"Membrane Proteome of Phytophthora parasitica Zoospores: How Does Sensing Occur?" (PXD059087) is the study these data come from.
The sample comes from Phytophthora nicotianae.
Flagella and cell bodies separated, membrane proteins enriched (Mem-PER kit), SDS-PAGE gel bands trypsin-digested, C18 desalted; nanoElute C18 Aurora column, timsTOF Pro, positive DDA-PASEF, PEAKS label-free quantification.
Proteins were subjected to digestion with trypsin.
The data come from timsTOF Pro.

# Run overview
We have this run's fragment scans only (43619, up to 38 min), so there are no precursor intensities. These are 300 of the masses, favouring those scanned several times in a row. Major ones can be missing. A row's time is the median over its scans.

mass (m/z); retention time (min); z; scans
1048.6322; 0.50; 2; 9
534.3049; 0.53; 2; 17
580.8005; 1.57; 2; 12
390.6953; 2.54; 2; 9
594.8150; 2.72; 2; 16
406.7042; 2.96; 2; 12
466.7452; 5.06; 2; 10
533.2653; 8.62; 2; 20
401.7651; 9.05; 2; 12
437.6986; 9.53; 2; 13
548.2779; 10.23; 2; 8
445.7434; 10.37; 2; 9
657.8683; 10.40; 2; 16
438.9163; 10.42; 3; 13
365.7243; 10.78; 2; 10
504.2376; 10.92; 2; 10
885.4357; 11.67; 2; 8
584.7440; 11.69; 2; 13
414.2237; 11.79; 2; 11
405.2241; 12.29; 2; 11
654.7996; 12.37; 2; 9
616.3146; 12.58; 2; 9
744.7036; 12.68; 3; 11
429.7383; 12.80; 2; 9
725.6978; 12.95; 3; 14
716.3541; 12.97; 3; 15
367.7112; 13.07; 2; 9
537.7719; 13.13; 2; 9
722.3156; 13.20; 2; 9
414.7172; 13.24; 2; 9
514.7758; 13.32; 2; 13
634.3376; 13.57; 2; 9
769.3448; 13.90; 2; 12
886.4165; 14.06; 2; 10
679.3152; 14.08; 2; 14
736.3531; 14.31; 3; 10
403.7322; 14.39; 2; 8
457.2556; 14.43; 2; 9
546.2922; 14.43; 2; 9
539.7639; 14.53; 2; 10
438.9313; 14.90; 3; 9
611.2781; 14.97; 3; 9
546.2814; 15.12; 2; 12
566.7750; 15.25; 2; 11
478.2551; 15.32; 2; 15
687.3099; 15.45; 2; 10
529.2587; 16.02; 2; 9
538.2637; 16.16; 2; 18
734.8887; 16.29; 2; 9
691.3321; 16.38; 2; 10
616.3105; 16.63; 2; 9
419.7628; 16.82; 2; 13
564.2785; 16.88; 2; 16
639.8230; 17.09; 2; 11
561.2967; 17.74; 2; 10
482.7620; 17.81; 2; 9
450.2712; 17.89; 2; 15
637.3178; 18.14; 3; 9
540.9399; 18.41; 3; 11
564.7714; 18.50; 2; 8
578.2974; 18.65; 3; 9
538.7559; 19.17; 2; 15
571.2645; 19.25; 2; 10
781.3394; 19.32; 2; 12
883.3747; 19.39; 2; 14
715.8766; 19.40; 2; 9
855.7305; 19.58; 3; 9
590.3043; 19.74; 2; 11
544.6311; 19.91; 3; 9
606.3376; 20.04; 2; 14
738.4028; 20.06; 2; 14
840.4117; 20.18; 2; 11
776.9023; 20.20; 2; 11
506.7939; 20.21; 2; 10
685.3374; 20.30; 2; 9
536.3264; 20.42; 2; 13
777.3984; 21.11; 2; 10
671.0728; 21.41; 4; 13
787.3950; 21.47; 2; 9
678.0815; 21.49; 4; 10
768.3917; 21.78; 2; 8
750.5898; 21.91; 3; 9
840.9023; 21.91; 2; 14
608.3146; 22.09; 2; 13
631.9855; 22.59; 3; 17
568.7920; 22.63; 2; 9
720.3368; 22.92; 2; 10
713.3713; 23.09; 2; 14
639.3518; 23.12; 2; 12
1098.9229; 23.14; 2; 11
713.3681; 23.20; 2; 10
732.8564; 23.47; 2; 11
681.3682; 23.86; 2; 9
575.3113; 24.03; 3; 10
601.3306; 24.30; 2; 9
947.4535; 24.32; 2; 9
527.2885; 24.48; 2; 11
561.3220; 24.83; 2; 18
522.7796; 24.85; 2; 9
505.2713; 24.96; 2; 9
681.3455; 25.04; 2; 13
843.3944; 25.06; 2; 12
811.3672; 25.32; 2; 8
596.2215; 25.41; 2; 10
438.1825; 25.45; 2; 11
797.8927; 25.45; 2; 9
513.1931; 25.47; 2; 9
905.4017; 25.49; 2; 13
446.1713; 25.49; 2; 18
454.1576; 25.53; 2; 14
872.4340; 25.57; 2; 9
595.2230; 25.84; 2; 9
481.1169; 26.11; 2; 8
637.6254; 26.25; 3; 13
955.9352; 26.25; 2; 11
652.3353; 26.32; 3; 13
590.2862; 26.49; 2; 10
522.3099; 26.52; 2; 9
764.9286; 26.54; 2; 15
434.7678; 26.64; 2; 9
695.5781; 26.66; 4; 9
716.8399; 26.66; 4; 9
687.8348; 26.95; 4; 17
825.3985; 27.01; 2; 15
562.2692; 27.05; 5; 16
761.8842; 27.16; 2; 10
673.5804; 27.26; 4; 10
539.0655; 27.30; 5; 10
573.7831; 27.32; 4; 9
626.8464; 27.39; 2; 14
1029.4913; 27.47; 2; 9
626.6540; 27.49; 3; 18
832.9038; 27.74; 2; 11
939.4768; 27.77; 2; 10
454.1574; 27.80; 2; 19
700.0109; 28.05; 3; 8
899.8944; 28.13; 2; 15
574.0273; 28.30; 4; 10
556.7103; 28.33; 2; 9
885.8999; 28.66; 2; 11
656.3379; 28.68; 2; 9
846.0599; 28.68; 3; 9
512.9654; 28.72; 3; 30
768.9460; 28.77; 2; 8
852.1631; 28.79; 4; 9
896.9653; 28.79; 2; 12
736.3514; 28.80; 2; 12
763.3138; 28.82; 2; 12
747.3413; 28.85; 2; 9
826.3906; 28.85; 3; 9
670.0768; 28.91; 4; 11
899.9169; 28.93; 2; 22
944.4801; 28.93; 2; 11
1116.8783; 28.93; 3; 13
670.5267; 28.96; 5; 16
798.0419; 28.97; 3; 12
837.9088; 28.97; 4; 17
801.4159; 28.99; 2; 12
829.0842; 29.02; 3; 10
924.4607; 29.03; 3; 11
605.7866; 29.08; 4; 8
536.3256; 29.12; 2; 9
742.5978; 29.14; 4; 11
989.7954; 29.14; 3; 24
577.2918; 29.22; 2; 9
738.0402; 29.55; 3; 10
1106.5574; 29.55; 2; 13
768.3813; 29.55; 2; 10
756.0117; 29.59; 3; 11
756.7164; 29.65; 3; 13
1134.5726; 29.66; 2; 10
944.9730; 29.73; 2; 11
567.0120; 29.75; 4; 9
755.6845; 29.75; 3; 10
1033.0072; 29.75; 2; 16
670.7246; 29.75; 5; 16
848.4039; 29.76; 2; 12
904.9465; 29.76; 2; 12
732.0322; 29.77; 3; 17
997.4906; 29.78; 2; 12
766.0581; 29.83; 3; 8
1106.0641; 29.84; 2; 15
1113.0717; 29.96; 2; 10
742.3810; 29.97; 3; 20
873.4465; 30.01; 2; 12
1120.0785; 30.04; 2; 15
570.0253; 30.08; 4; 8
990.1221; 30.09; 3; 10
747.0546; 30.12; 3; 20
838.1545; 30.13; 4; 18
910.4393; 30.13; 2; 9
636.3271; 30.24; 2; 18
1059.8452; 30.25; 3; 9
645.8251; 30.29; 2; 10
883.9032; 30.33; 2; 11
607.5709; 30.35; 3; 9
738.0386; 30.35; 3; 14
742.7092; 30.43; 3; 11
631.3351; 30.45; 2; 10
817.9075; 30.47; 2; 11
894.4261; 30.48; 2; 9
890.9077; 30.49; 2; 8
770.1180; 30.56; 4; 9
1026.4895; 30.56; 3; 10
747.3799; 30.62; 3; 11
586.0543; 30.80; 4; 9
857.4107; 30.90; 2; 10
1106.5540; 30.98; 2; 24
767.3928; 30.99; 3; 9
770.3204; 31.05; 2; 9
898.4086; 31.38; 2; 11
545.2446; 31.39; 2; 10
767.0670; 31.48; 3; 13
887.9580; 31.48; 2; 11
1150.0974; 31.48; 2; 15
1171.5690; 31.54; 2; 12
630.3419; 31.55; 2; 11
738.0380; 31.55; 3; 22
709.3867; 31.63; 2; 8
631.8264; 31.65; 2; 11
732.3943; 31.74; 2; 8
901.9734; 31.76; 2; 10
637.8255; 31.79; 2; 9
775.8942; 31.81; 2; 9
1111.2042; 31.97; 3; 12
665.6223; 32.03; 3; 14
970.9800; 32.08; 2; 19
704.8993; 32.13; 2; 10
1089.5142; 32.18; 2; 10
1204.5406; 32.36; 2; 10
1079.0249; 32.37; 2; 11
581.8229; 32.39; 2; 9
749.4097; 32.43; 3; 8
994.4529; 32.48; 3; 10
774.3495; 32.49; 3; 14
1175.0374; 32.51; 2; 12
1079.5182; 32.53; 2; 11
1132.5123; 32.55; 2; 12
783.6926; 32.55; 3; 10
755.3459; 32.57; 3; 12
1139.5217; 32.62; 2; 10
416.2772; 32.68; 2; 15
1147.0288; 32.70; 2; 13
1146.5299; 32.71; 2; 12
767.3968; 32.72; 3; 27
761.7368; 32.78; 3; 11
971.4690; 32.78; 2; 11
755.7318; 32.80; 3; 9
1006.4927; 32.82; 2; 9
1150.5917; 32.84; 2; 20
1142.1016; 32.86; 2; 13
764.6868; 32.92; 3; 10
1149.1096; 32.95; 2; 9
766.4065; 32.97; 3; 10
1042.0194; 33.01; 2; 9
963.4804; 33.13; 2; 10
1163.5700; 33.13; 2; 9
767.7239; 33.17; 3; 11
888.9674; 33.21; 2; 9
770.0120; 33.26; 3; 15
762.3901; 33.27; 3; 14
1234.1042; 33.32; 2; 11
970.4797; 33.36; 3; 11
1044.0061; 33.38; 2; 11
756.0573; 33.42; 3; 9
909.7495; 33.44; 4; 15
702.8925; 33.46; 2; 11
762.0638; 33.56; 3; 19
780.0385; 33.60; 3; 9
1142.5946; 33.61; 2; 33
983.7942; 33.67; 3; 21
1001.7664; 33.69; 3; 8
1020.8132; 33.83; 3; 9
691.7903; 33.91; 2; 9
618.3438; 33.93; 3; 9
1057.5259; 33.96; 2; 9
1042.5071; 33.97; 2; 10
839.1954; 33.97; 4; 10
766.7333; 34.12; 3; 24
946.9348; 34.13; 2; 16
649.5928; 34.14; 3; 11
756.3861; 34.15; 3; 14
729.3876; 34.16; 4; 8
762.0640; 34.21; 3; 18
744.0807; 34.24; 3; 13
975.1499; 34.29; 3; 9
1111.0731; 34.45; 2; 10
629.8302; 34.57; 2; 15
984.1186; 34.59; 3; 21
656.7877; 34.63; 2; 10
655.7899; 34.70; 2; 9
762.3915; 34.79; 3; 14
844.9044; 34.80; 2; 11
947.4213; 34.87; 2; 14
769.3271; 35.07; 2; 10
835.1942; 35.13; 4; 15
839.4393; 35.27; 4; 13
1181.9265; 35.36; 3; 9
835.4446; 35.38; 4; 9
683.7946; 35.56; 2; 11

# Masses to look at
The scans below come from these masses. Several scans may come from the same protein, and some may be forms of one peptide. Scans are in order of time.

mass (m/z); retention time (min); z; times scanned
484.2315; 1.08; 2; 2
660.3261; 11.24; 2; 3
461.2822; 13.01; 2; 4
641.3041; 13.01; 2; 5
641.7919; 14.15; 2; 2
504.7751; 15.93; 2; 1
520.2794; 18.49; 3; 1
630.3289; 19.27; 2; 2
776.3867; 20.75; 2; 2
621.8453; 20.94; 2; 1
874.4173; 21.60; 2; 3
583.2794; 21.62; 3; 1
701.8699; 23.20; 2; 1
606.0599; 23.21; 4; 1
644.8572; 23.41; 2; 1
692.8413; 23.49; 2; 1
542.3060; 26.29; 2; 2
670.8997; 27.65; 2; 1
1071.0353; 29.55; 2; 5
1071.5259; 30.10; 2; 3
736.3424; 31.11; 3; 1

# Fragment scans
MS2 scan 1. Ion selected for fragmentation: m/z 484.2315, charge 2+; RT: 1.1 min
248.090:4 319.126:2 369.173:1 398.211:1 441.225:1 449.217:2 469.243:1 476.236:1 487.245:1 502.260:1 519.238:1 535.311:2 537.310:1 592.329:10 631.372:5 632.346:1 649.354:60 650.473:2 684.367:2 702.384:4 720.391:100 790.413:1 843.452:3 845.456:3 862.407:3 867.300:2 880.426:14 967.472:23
Proposed peptide: SC(cam)AGGLSTSK
Confidence: 99%
From: Uncharacterized protein (AM587_10013415, A0A0W8C1X1)
Annotated peaks: 535.311 is y5, 592.329 is y6, 649.354 is y7, 702.384 is y8-H2O, 720.391 is y8, 862.407 is y9-H2O, 880.426 is y9

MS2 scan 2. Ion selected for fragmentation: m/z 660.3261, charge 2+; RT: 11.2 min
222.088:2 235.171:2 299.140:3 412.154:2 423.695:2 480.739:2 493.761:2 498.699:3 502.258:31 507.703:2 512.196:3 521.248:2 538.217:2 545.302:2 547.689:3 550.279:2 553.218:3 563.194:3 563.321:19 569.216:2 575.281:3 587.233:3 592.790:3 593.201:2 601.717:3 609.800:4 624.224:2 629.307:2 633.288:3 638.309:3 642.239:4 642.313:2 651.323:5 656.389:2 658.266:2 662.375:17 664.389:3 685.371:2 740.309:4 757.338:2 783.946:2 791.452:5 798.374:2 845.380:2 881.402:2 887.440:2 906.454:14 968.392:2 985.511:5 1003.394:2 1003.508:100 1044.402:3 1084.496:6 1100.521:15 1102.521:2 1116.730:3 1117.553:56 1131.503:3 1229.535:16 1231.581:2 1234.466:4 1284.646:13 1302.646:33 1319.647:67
Proposed peptide: TTNPDEVSTTVR
Confidence: 99%
From: Clathrin heavy chain (L915_08423, W2GVQ7)
Annotated peaks: 299.140 is b3-H2O, 502.258 is y9++, 512.196 is b5-NH3, 545.302 is y5-H2O, 550.279 is y10-H2O++, 563.321 is y5, 609.800 is y11++, 651.323 is p-H2O++, 658.266 is b6, 740.309 is b7-NH3, 757.338 is b7, 906.454 is y8, 1003.508 is y9, 1100.521 is y10-NH3, 1117.553 is y10, 1319.647 is p

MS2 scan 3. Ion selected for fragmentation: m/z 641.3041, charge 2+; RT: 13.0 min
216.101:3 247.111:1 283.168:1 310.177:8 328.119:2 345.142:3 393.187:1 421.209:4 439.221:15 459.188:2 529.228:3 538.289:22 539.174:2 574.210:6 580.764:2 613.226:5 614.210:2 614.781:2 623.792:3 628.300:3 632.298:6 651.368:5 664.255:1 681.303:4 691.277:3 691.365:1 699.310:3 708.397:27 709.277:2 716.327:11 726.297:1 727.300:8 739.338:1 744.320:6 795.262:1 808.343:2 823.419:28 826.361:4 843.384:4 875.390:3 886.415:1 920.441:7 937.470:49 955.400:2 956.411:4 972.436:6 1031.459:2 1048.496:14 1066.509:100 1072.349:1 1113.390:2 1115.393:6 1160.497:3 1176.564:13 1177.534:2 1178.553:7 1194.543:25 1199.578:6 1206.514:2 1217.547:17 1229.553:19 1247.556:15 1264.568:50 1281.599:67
Proposed peptide: SQENDGIVEYK
Confidence: 99%
From: Uncharacterized protein (AM587_10013415, A0A0W8C1X1)
Annotated peaks: 216.101 is b2, 310.177 is y2, 328.119 is b3-NH3, 345.142 is b3, 421.209 is y3-H2O, 439.221 is y3, 459.188 is b4, 538.289 is y4, 574.210 is b5, 613.226 is b6-H2O, 614.210 is b6-NH3, 632.298 is p-H2O++, 651.368 is y5, 691.365 is y6-NH3, 708.397 is y6, 716.327 is a7, 726.297 is b7-H2O, 727.300 is b7-NH3, 744.320 is b7, 823.419 is y7, 826.361 is b8-NH3, 843.384 is b8, 920.441 is y8-NH3, 937.470 is y8, 955.400 is b9-NH3, 972.436 is b9, 1048.496 is y9-H2O, 1066.509 is y9, 1176.564 is y10-H2O, 1177.534 is y10-NH3, 1194.543 is y10, 1281.599 is p

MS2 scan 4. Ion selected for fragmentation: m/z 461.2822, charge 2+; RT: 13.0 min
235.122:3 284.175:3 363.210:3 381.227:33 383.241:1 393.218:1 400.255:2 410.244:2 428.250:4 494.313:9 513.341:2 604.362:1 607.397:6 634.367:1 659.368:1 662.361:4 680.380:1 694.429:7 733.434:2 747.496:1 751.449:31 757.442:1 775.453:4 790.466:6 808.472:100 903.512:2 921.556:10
Proposed peptide: LGGSLIPHK
Confidence: 99%
From: Uncharacterized protein (AM587_10013415, A0A0W8C1X1)
Annotated peaks: 235.122 is internal PH, 284.175 is y2, 381.227 is y3, 400.255 is a5, 410.244 is b5-H2O, 428.250 is b5, 494.313 is y4, 607.397 is y5, 694.429 is y6, 733.434 is y7-H2O, 751.449 is y7, 757.442 is b8-H2O, 775.453 is b8, 790.466 is y8-H2O, 808.472 is y8, 921.556 is p

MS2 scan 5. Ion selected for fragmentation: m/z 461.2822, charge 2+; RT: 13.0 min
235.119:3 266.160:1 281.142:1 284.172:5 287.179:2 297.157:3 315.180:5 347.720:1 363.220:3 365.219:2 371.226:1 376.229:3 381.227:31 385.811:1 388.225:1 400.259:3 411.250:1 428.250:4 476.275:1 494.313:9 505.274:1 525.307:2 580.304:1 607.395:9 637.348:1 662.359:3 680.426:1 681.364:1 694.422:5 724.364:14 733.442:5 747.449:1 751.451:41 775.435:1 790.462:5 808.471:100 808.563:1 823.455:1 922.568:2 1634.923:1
The same precursor as scan 4 and at about the same time. Recurring here: scan 4's b8, y2, y3, y4, y5, y6, y7 and y8.
Proposed peptide: LGGSLIPHK
Confidence: 99%
From: Uncharacterized protein (AM587_10013415, A0A0W8C1X1)
Annotated peaks: 235.119 is internal PH, 266.160 is y2-H2O, 284.172 is y2, 297.157 is b4-H2O, 347.720 is y6++, 376.229 is y7++, 381.227 is y3, 388.225 is b8++, 400.259 is a5, 428.250 is b5, 494.313 is y4, 607.395 is y5, 694.422 is y6, 733.442 is y7-H2O, 747.449 is a8, 751.451 is y7, 775.435 is b8, 790.462 is y8-H2O, 808.471 is y8

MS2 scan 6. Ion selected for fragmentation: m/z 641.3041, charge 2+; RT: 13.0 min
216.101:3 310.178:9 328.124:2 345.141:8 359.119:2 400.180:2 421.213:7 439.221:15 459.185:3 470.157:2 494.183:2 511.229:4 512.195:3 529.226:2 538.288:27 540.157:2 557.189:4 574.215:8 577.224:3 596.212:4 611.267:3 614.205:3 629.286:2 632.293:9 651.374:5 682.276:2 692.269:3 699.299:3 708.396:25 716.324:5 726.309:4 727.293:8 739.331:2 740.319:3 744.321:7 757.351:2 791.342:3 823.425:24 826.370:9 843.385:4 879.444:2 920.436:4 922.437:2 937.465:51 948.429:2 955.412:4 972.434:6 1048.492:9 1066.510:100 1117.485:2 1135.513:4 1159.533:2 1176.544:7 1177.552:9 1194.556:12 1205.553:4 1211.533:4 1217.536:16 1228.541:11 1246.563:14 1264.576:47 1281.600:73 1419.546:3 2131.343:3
Same precursor as scan 3 and at about the same time. Recurring here: scan 3's y3, y4, y5, y6, y7, y8, y9 and y10.
Proposed peptide: SQENDGIVEYK
Confidence: 99%
From: Uncharacterized protein (AM587_10013415, A0A0W8C1X1)
Annotated peaks: 216.101 is b2, 310.178 is y2, 345.141 is b3, 359.119 is internal END, 421.213 is y3-H2O, 439.221 is y3, 459.185 is b4, 538.288 is y4, 557.189 is b5-NH3, 574.215 is b5, 614.205 is b6-NH3, 632.293 is p-H2O++, 651.374 is y5, 708.396 is y6, 716.324 is a7, 726.309 is b7-H2O, 727.293 is b7-NH3, 744.321 is b7, 823.425 is y7, 826.370 is b8-NH3, 843.385 is b8, 920.436 is y8-NH3, 937.465 is y8, 955.412 is b9-NH3, 972.434 is b9, 1048.492 is y9-H2O, 1066.510 is y9, 1117.485 is b10-H2O, 1176.544 is y10-H2O, 1177.552 is y10-NH3, 1194.556 is y10, 1281.600 is p

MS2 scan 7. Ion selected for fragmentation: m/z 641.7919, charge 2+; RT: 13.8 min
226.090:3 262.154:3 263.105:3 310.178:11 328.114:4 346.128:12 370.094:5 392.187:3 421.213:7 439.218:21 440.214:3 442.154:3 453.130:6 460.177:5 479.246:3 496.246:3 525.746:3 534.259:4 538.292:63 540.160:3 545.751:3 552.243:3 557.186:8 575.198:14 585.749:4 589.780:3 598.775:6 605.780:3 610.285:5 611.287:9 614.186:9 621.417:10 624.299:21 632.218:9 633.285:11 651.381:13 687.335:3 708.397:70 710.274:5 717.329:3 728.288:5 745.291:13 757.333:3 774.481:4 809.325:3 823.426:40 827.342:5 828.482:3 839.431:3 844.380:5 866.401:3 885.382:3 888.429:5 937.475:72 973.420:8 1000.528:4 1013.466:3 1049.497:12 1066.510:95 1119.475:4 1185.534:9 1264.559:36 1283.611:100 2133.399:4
Relative to scan 3, this peptide measures about 0.98 Da heavier. Shared peaks include that scan's y2, y3, y4, y5, y6, y7, y8 and y9. Shifted by that mass: that scan's b5 to 575.198, b9 to 973.420.
Proposed peptide: SQ(deam)ENDGIVEYK
Confidence: 98%
From: Uncharacterized protein (AM587_10013415, A0A0W8C1X1)
Annotated peaks: 310.178 is y2, 328.114 is b3-H2O, 346.128 is b3, 392.187 is internal VEY, 421.213 is y3-H2O, 439.218 is y3, 442.154 is b4-H2O, 460.177 is b4, 538.292 is y4, 557.186 is b5-H2O, 575.198 is b5, 632.218 is b6, 633.285 is p-NH3++, 651.381 is y5, 708.397 is y6, 728.288 is b7-NH3, 823.426 is y7, 827.342 is b8-NH3, 844.380 is b8, 937.475 is y8, 973.420 is b9, 1049.497 is y9-NH3, 1066.510 is y9, 1119.475 is b10-NH3

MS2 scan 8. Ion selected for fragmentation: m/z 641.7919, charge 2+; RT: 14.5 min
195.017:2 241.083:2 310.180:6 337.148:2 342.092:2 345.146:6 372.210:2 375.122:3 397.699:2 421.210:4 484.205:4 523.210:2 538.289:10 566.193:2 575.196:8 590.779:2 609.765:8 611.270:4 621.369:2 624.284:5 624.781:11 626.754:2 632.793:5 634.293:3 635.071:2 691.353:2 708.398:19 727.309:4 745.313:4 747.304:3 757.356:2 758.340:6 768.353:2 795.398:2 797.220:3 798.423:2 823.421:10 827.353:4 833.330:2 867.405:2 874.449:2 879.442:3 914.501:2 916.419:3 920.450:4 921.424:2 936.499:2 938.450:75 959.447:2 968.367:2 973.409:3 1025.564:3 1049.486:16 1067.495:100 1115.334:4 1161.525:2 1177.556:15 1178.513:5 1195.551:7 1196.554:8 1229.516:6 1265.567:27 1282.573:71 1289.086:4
The same precursor as scan 7. A modification may sit on another residue here, which would move the fragments between the two sites. Recurring here: scan 7's b5, b9, y2, y4, y6 and y7.
Proposed peptide: SQEN(deam)DGIVEYK
Confidence: 99%
From: Uncharacterized protein (AM587_10013415, A0A0W8C1X1)
Annotated peaks: 310.180 is y2, 345.146 is b3, 421.210 is y3-H2O, 538.289 is y4, 575.196 is b5, 632.793 is p-H2O++, 708.398 is y6, 823.421 is y7, 827.353 is b8-NH3, 920.450 is y8-H2O, 921.424 is y8-NH3, 938.450 is y8, 973.409 is b9, 1049.486 is y9-H2O, 1067.495 is y9, 1177.556 is y10-H2O, 1178.513 is y10-NH3, 1195.551 is y10, 1196.554 is y10 iso1

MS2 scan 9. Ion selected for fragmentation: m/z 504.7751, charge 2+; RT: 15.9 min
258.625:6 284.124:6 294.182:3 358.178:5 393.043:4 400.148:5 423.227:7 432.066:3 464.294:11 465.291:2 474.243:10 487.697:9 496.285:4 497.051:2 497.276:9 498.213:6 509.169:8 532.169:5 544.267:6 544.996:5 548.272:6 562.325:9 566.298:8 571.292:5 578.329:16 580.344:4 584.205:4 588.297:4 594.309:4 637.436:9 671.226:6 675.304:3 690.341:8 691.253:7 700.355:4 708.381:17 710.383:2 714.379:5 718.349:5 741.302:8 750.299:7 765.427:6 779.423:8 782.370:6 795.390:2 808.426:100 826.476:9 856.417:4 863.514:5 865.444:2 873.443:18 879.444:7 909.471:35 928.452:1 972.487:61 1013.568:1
Proposed peptide: VTTENGLFK
Confidence: 98%
From: Clathrin heavy chain (L915_08423, W2GVQ7)
Annotated peaks: 294.182 is y2, 464.294 is y4, 578.329 is y5, 690.341 is y6-NH3, 808.426 is y7, 909.471 is y8

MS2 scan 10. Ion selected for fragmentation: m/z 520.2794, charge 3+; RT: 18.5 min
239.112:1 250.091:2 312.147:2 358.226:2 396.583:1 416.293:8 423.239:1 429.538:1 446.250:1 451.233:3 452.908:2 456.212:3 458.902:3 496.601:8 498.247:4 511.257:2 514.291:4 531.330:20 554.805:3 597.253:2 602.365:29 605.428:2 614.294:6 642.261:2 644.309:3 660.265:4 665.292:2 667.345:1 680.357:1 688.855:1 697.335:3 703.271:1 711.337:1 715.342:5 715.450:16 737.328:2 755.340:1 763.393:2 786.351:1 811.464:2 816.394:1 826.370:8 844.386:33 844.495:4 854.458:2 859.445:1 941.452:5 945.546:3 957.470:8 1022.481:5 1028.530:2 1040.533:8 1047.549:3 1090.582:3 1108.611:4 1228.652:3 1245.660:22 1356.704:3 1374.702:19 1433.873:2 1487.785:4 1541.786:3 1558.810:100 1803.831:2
Proposed peptide: ALEHYTELADLKR
Confidence: 99%
From: Clathrin heavy chain (L915_08423, W2GVQ7)
Annotated peaks: 358.226 is y6++, 416.293 is y3, 423.239 is a4, 451.233 is b4, 496.601 is y12+++, 514.291 is y4-NH3, 531.330 is y4, 554.805 is y9++, 602.365 is y5, 614.294 is b5, 697.335 is b6-H2O, 715.342 is b6, 715.450 is y6, 816.394 is a7, 826.370 is b7-H2O, 844.386 is b7, 844.495 is y7, 945.546 is y8, 957.470 is b8, 1090.582 is y9-H2O, 1108.611 is y9, 1228.652 is y10-NH3, 1245.660 is y10, 1356.704 is y11-H2O, 1374.702 is y11, 1487.785 is y12

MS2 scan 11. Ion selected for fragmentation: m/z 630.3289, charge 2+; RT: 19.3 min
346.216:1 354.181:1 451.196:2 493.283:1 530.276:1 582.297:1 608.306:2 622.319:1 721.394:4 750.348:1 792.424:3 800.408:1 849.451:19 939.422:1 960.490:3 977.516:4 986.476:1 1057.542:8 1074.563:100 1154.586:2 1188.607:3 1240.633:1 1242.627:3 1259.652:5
Proposed peptide: ANPQGALDFAQK
Confidence: 99%
From: Clathrin heavy chain (L915_08423, W2GVQ7)
Annotated peaks: 346.216 is y3, 354.181 is internal PQGA, 451.196 is b5-NH3, 493.283 is y4, 608.306 is y5, 721.394 is y6, 750.348 is b8-NH3, 792.424 is y7, 849.451 is y8, 960.490 is y9-NH3, 977.516 is y9, 1057.542 is y10-NH3, 1074.563 is y10, 1188.607 is y11, 1259.652 is p

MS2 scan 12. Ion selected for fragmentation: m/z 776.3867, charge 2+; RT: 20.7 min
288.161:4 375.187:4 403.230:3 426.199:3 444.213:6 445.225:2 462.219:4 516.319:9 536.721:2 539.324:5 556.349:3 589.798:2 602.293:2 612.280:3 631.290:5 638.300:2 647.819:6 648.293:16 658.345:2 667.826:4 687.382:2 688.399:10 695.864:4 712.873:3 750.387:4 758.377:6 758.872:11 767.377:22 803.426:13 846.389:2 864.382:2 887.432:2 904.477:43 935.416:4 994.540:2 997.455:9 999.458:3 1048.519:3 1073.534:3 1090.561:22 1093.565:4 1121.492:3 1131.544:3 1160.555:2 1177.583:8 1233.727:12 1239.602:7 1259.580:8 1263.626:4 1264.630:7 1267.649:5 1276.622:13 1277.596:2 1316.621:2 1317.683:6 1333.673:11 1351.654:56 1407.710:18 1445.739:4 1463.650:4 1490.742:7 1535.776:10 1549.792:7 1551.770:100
Proposed peptide: TVSSSWTDATLQQK
Confidence: 99%
From: Uncharacterized protein (AM587_10013415, A0A0W8C1X1)
Annotated peaks: 288.161 is b3, 375.187 is b4, 403.230 is y3, 444.213 is b5-H2O, 462.219 is b5, 516.319 is y4, 648.293 is b6, 667.826 is y12-NH3++, 688.399 is y6, 767.377 is p-H2O++, 803.426 is y7, 864.382 is b8, 887.432 is y8-NH3, 904.477 is y8, 935.416 is b9, 1073.534 is y9-NH3, 1090.561 is y9, 1131.544 is b11-H2O, 1160.555 is y10-NH3, 1177.583 is y10, 1259.580 is b12-H2O, 1264.630 is y11, 1277.596 is b12, 1351.654 is y12, 1551.770 is p

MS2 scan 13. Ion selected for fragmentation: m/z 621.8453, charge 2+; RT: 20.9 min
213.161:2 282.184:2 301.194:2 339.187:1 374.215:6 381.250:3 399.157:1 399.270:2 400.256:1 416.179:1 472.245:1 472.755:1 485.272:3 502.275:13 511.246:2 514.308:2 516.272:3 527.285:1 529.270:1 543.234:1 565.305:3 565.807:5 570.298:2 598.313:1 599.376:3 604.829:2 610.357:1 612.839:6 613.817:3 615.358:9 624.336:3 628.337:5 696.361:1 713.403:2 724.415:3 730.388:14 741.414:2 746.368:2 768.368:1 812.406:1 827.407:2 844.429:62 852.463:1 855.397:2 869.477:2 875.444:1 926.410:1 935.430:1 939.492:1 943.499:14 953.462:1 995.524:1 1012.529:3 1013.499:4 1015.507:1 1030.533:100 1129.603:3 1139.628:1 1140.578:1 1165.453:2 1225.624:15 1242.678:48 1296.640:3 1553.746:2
Proposed peptide: LVSVNDIQGAAR
Confidence: 99%
From: Clathrin heavy chain (L915_08423, W2GVQ7)
Annotated peaks: 213.161 is b2, 282.184 is b3-H2O, 374.215 is y4, 381.250 is b4-H2O, 416.179 is internal SVND, 502.275 is y5, 565.305 is y11++, 612.839 is p-H2O++, 615.358 is y6, 628.337 is b6, 730.388 is y7, 741.414 is b7, 827.407 is y8-NH3, 844.429 is y8, 869.477 is b8, 943.499 is y9, 1012.529 is y10-H2O, 1013.499 is y10-NH3, 1030.533 is y10, 1129.603 is y11, 1242.678 is p

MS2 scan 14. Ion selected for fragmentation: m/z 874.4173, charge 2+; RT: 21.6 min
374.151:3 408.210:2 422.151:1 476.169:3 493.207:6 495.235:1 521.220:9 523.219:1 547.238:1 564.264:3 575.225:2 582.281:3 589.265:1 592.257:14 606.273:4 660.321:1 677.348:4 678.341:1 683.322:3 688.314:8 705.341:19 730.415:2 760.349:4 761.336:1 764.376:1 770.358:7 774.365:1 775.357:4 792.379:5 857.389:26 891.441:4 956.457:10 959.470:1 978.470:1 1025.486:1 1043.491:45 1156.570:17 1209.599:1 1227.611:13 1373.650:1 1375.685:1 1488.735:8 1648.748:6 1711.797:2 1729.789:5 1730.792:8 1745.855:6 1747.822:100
Proposed peptide: VC(cam)NFAISVSSTSSSSSK
Confidence: 99%
From: Uncharacterized protein (AM587_10013415, A0A0W8C1X1)
Annotated peaks: 374.151 is b3, 408.210 is y4, 422.151 is internal C(cam)NF, 521.220 is b4, 564.264 is y6-H2O, 575.225 is b5-NH3, 582.281 is y6, 592.257 is b5, 677.348 is a6, 683.322 is y7, 688.314 is b6-NH3, 705.341 is b6, 764.376 is a7, 770.358 is y8, 774.365 is b7-H2O, 775.357 is b7-NH3, 792.379 is b7, 857.389 is y9, 891.441 is b8, 956.457 is y10, 978.470 is b9, 1025.486 is y11-H2O, 1043.491 is y11, 1156.570 is y12, 1209.599 is y13-H2O, 1227.611 is y13, 1488.735 is y15, 1648.748 is y16, 1747.822 is p

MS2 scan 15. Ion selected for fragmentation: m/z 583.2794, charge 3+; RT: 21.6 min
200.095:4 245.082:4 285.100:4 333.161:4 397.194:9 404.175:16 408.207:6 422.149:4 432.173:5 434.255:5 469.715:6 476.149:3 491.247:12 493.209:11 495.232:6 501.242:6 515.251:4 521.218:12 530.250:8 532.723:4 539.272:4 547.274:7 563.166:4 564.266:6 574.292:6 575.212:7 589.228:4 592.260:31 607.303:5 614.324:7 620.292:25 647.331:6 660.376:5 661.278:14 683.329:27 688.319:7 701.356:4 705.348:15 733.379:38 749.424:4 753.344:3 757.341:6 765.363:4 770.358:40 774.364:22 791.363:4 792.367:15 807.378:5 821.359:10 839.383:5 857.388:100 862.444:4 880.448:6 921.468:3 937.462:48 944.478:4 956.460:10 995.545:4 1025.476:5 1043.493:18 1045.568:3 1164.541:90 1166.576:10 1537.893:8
Same neutral mass as scan 14, in a different charge state and at about the same time. The peaks in common include that scan's b6, b7, y4, y7, y8, y9, y10 and y11.
Proposed peptide: VC(cam)NFAISVSSTSSSSSK
Confidence: 99%
From: Uncharacterized protein (AM587_10013415, A0A0W8C1X1)
Annotated peaks: 333.161 is y7-H2O++, 408.207 is y4, 422.149 is internal C(cam)NF, 495.232 is y5, 521.218 is b4, 564.266 is y6-H2O, 592.260 is b5, 683.329 is y7, 688.319 is b6-NH3, 705.348 is b6, 753.344 is y8-NH3, 770.358 is y8, 774.364 is b7-H2O, 792.367 is b7, 839.383 is y9-H2O, 857.388 is y9, 956.460 is y10, 1025.476 is y11-H2O, 1043.493 is y11, 1166.576 is b11

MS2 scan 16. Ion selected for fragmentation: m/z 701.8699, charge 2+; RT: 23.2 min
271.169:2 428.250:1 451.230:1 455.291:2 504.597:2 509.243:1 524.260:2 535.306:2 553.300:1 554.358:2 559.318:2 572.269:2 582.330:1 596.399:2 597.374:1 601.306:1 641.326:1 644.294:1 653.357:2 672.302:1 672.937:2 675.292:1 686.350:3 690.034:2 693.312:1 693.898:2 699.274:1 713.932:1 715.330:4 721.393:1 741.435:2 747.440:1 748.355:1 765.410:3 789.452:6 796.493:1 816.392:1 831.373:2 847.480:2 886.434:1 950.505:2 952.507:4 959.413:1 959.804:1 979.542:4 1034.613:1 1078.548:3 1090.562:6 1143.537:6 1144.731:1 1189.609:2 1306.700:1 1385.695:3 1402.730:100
Relative to scan 10, this peptide measures about 156.09 Da lighter. Shared peaks include scan 10's b4 and b6. Moved by the same mass: that scan's y9 to 952.507 (y8 here).
Proposed peptide: ALEHYTELADLK
Confidence: 90%
From: Clathrin heavy chain (L915_08423, W2GVQ7)
Annotated peaks: 428.250 is y4-H2O, 451.230 is b4, 572.269 is b10++, 715.330 is b6, 952.507 is y8, 1143.537 is b10, 1402.730 is p

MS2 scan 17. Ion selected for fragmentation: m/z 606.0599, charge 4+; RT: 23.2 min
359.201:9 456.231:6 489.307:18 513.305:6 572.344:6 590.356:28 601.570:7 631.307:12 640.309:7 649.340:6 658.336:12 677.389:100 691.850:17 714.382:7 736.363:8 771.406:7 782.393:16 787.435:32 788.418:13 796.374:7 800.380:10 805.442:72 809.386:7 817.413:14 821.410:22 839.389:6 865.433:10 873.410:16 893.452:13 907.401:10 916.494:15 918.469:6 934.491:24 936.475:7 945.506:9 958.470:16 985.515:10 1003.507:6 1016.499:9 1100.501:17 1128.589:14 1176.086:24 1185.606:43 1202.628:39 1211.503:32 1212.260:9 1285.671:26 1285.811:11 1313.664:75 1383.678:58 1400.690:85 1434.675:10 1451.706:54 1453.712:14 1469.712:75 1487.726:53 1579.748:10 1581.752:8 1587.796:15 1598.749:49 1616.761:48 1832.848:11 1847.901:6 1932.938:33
Proposed peptide: RPC(cam)IFFHGLGQSSEQSTLQTK
Confidence: 99%
From: Uncharacterized protein (AM587_10013415, A0A0W8C1X1)
Annotated peaks: 359.201 is y3-NH3, 489.307 is y4, 572.344 is y5-H2O, 590.356 is y5, 677.389 is y6, 691.850 is b12-H2O++, 787.435 is y7-H2O, 788.418 is y7-NH3, 800.380 is b14-NH3++, 805.442 is y7, 821.410 is b6, 865.433 is y16-H2O++, 916.494 is y8-H2O, 934.491 is y8, 958.470 is b7, 1003.507 is y9-H2O, 1128.589 is b9, 1185.606 is b10, 1285.671 is a11, 1313.664 is b11, 1383.678 is b12-NH3, 1400.690 is b12, 1469.712 is b13-H2O, 1487.726 is b13, 1598.749 is b14-H2O, 1616.761 is b14, 1932.938 is b17

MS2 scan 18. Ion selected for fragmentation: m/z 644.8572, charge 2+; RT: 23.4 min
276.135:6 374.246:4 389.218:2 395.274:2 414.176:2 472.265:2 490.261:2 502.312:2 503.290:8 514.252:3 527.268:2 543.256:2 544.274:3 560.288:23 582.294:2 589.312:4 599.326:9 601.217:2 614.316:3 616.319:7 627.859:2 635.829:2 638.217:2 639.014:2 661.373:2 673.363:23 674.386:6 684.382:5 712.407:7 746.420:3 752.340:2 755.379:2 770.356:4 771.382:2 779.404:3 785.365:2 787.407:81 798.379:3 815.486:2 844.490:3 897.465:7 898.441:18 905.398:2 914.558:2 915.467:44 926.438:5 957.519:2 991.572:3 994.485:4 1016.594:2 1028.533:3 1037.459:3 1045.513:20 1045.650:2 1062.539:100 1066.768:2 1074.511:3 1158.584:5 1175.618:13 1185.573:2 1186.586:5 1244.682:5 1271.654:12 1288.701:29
Proposed peptide: LLFQNINNNAK
Confidence: 99%
From: Clathrin heavy chain (L915_08423, W2GVQ7)
Annotated peaks: 276.135 is internal FQ, 374.246 is b3, 389.218 is internal LFQ, 414.176 is internal NNNA, 502.312 is b4, 543.256 is y5-NH3, 560.288 is y5, 599.326 is b5-NH3, 673.363 is y6, 712.407 is b6-NH3, 787.407 is y7, 898.441 is y8-NH3, 915.467 is y8, 957.519 is b8, 1045.513 is y9-NH3, 1062.539 is y9, 1158.584 is y10-NH3, 1175.618 is y10, 1288.701 is p

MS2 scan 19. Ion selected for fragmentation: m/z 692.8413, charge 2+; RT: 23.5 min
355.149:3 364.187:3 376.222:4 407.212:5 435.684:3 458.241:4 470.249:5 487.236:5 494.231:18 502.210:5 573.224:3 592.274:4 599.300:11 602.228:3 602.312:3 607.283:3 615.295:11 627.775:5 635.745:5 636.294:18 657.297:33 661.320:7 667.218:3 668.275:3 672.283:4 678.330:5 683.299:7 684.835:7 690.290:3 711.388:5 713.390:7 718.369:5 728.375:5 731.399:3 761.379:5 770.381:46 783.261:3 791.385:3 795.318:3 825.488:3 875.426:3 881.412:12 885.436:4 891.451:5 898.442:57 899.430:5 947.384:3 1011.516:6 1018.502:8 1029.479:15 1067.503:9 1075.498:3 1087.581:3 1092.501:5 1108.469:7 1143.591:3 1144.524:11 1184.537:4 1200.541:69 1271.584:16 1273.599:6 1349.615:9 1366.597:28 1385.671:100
Proposed peptide: IAGNMQLYSMEK
Confidence: 99%
From: Clathrin heavy chain (L915_08423, W2GVQ7)
Annotated peaks: 364.187 is internal LYS, 487.236 is b5, 494.231 is y4, 615.295 is b6, 627.775 is y11-NH3++, 636.294 is y11++, 657.297 is y5, 728.375 is b7, 770.381 is y6, 881.412 is y7-NH3, 891.451 is b8, 898.442 is y7, 1029.479 is y8, 1092.501 is b10-NH3, 1200.541 is y10, 1271.584 is y11

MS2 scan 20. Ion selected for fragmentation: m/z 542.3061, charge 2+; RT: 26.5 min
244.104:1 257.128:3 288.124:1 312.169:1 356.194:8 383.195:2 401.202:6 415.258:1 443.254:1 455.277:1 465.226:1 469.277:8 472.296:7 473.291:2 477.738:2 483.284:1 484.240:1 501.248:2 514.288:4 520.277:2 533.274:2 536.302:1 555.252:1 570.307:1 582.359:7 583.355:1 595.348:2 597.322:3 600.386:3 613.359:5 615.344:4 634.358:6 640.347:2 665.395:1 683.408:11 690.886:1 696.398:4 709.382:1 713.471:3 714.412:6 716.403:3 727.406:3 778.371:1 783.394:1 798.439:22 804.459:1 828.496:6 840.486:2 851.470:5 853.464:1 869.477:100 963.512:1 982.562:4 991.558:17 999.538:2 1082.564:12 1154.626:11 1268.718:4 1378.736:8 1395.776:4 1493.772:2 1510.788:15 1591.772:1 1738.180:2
Proposed peptide: TIADTIIVTH
Confidence: 99%
From: Uncharacterized protein (AM587_10013415, A0A0W8C1X1)
Annotated peaks: 257.128 is y2, 356.194 is y3, 383.195 is b4-H2O, 401.202 is b4, 443.254 is internal DTII, 469.277 is y4, 484.240 is b5-H2O, 582.359 is y5, 597.322 is b6-H2O, 615.344 is b6, 665.395 is y6-H2O, 683.408 is y6, 798.439 is y7, 851.470 is y8-H2O, 869.477 is y8, 982.562 is y9

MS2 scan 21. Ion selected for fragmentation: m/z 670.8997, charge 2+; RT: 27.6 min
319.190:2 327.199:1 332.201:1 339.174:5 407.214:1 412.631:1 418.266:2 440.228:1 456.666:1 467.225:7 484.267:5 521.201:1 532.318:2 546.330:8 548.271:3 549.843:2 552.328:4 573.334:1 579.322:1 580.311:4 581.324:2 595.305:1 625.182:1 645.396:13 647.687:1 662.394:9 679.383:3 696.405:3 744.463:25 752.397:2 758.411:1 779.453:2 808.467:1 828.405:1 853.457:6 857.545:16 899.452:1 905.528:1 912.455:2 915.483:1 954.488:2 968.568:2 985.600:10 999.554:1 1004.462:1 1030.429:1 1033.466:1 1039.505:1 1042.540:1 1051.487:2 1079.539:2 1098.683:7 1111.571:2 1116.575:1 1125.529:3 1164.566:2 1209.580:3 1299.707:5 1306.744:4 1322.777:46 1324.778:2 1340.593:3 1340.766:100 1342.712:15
Proposed peptide: QNLQIVVQVATK
Confidence: 99%
From: Clathrin heavy chain (L915_08423, W2GVQ7)
Annotated peaks: 418.266 is y4, 467.225 is b4-NH3, 546.330 is y5, 549.843 is y10++, 579.322 is b5-H2O, 580.311 is b5-NH3, 645.396 is y6, 662.394 is p-NH3++, 679.383 is b6-NH3, 696.405 is b6, 744.463 is y7, 857.545 is y8, 905.528 is b8-H2O, 968.568 is y9-NH3, 985.600 is y9, 1098.683 is y10

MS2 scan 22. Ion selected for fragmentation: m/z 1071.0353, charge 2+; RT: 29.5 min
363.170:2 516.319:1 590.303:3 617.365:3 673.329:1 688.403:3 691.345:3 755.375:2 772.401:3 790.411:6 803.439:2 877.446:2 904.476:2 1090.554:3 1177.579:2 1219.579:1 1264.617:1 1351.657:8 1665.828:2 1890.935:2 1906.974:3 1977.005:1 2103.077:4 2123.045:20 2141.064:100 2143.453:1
Compared with scan 12, the neutral mass is about 589.30 Da heavier. Recurring here: that scan's y4, y6, y7, y8, y9, y10, y11 and y12. Moved by the same mass: scan 12's b3 to 877.446 (b8 here).
Proposed peptide: YAQLNTVSSSWTDATLQQK
Confidence: 99%
From: Uncharacterized protein (AM587_10013415, A0A0W8C1X1)
Annotated peaks: 363.170 is b3, 516.319 is y4, 590.303 is b5, 617.365 is y5, 673.329 is b6-H2O, 688.403 is y6, 691.345 is b6, 772.401 is b7-H2O, 790.411 is b7, 803.439 is y7, 877.446 is b8, 904.476 is y8, 1090.554 is y9, 1177.579 is y10, 1219.579 is b11-H2O, 1264.617 is y11, 1351.657 is y12, 1665.828 is y15, 1906.974 is y17, 2141.064 is p

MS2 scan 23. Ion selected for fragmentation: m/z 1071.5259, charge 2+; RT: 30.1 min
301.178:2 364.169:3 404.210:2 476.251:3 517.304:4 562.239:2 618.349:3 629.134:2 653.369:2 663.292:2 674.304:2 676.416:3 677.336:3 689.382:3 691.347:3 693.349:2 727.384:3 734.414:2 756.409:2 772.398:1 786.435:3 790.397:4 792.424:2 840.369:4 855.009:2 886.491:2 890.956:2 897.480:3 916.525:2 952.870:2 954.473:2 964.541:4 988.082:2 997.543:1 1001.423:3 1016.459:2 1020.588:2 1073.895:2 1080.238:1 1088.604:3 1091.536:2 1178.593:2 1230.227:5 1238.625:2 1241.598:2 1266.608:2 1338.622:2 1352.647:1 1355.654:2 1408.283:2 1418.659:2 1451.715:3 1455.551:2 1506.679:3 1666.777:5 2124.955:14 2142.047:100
Compared with scan 22, the neutral mass is about 0.98 Da heavier. Recurring here: that scan's b6 and b7. Moved by the same mass: that scan's y4 to 517.304, y5 to 618.349, y6 to 689.382, y9 to 1091.536, y12 to 1352.647.
Proposed peptide: YAQLNTVSSSWTDATLQQ(deam)K
Confidence: 50%
Lower-ranked matches: YAQLNTVSSSWTDATLQ(deam)QK 45%
Positional isomers that this scan does not fully resolve.
From: Uncharacterized protein (AM587_10013415, A0A0W8C1X1)
Annotated peaks under the best match: 404.210 is y3, 476.251 is b4, 517.304 is y4, 618.349 is y5, 674.304 is b6-NH3, 689.382 is y6, 691.347 is b6, 772.398 is b7-H2O, 790.397 is b7, 954.473 is y17++, 1091.536 is y9, 1338.622 is b12, 1352.647 is y12, 1451.715 is y13, 1506.679 is b14-H2O, 1666.777 is y15, 2142.047 is p

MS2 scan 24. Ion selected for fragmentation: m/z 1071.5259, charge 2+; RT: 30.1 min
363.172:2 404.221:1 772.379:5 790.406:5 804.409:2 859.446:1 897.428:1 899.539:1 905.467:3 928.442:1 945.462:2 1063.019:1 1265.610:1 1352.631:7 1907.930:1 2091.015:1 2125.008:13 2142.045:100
Proposed peptide: YAQLNTVSSSWTDATLQQ(deam)K
Confidence: 45%
Lower-ranked matches: YAQLNTVSSSWTDATLQ(deam)QK 45%
Positional isomers that this scan does not fully resolve.
From: Uncharacterized protein (AM587_10013415, A0A0W8C1X1)
Annotated peaks under the best match: 363.172 is b3, 404.221 is y3, 790.406 is b7, 804.409 is y7, 859.446 is b8-H2O, 905.467 is y8, 945.462 is y17-H2O++, 1063.019 is p-NH3++, 1265.610 is y11, 1352.631 is y12, 1907.930 is y17, 2142.045 is p

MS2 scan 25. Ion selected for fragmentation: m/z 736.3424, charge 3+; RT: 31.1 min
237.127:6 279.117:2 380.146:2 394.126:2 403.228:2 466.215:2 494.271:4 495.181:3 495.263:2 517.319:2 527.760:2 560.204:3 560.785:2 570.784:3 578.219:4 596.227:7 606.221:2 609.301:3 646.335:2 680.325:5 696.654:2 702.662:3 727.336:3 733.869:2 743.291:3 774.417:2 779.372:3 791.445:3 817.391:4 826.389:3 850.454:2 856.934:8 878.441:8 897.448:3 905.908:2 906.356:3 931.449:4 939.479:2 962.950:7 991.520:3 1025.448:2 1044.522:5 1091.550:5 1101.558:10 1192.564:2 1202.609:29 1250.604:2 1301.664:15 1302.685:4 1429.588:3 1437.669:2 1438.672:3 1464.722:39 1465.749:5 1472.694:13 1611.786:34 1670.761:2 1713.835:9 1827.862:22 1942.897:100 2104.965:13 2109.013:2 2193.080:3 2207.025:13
Proposed peptide: TYDDTFYVTGLNHADTAFR
Confidence: 99%
From: Uncharacterized protein (AM587_10013415, A0A0W8C1X1)
Annotated peaks: 237.127 is a2, 380.146 is b3, 394.126 is internal YDD, 466.215 is y8++, 494.271 is y4, 495.181 is b4, 578.219 is b5-H2O, 596.227 is b5, 609.301 is y5, 680.325 is y6, 702.662 is y18+++, 743.291 is b6, 817.391 is y7, 856.934 is y15++, 905.908 is y16-NH3++, 906.356 is b7, 931.449 is y8, 962.950 is y17-H2O++, 1044.522 is y9, 1101.558 is y10, 1202.609 is y11, 1301.664 is y12, 1464.722 is y13, 1611.786 is y14, 1827.862 is y16, 1942.897 is y17

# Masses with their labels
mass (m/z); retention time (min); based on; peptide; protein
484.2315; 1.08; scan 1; SC(cam)AGGLSTSK; Uncharacterized protein (A0A0W8C1X1)
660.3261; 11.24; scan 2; TTNPDEVSTTVR; Clathrin heavy chain (W2GVQ7)
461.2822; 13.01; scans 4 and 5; LGGSLIPHK; Uncharacterized protein (A0A0W8C1X1)
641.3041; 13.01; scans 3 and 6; SQENDGIVEYK; Uncharacterized protein (A0A0W8C1X1)
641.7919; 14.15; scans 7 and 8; SQEN(deam)DGIVEYK; Uncharacterized protein (A0A0W8C1X1)
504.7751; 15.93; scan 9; VTTENGLFK; Clathrin heavy chain (W2GVQ7)
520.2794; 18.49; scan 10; ALEHYTELADLKR; Clathrin heavy chain (W2GVQ7)
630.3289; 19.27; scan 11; ANPQGALDFAQK; Clathrin heavy chain (W2GVQ7)
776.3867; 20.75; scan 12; TVSSSWTDATLQQK; Uncharacterized protein (A0A0W8C1X1)
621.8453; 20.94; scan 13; LVSVNDIQGAAR; Clathrin heavy chain (W2GVQ7)
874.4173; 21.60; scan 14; VC(cam)NFAISVSSTSSSSSK; Uncharacterized protein (A0A0W8C1X1)
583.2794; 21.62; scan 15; VC(cam)NFAISVSSTSSSSSK; Uncharacterized protein (A0A0W8C1X1)
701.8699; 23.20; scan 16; ALEHYTELADLK; Clathrin heavy chain (W2GVQ7)
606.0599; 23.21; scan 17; RPC(cam)IFFHGLGQSSEQSTLQTK; Uncharacterized protein (A0A0W8C1X1)
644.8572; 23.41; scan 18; LLFQNINNNAK; Clathrin heavy chain (W2GVQ7)
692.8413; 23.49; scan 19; IAGNMQLYSMEK; Clathrin heavy chain (W2GVQ7)
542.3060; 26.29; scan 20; TIADTIIVTH; Uncharacterized protein (A0A0W8C1X1)
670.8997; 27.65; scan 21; QNLQIVVQVATK; Clathrin heavy chain (W2GVQ7)
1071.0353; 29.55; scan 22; YAQLNTVSSSWTDATLQQK; Uncharacterized protein (A0A0W8C1X1)
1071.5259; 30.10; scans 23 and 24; YAQLNTVSSSWTDATLQQ(deam)K (site uncertain); Uncharacterized protein (A0A0W8C1X1)
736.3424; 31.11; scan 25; TYDDTFYVTGLNHADTAFR; Uncharacterized protein (A0A0W8C1X1)

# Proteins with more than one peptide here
- Scans 1, 3, 4, 5, 6, 7, 8, 12, 14, 15, 17, 20, 22, 23, 24 and 25: 9 peptides of Uncharacterized protein (AM587_10013415, A0A0W8C1X1). These scans cover residues 207-227, 246-291, 410-439 and 443-461 of its 481 residues.
- Scans 2, 9, 10, 11, 13, 16, 18, 19 and 21: 9 peptides of Clathrin heavy chain (L915_08423, W2GVQ7). These scans cover residues 179-190, 376-387, 529-540, 633-645, 684-695, 941-949, 996-1007 and 1232-1242 of its 1719 residues.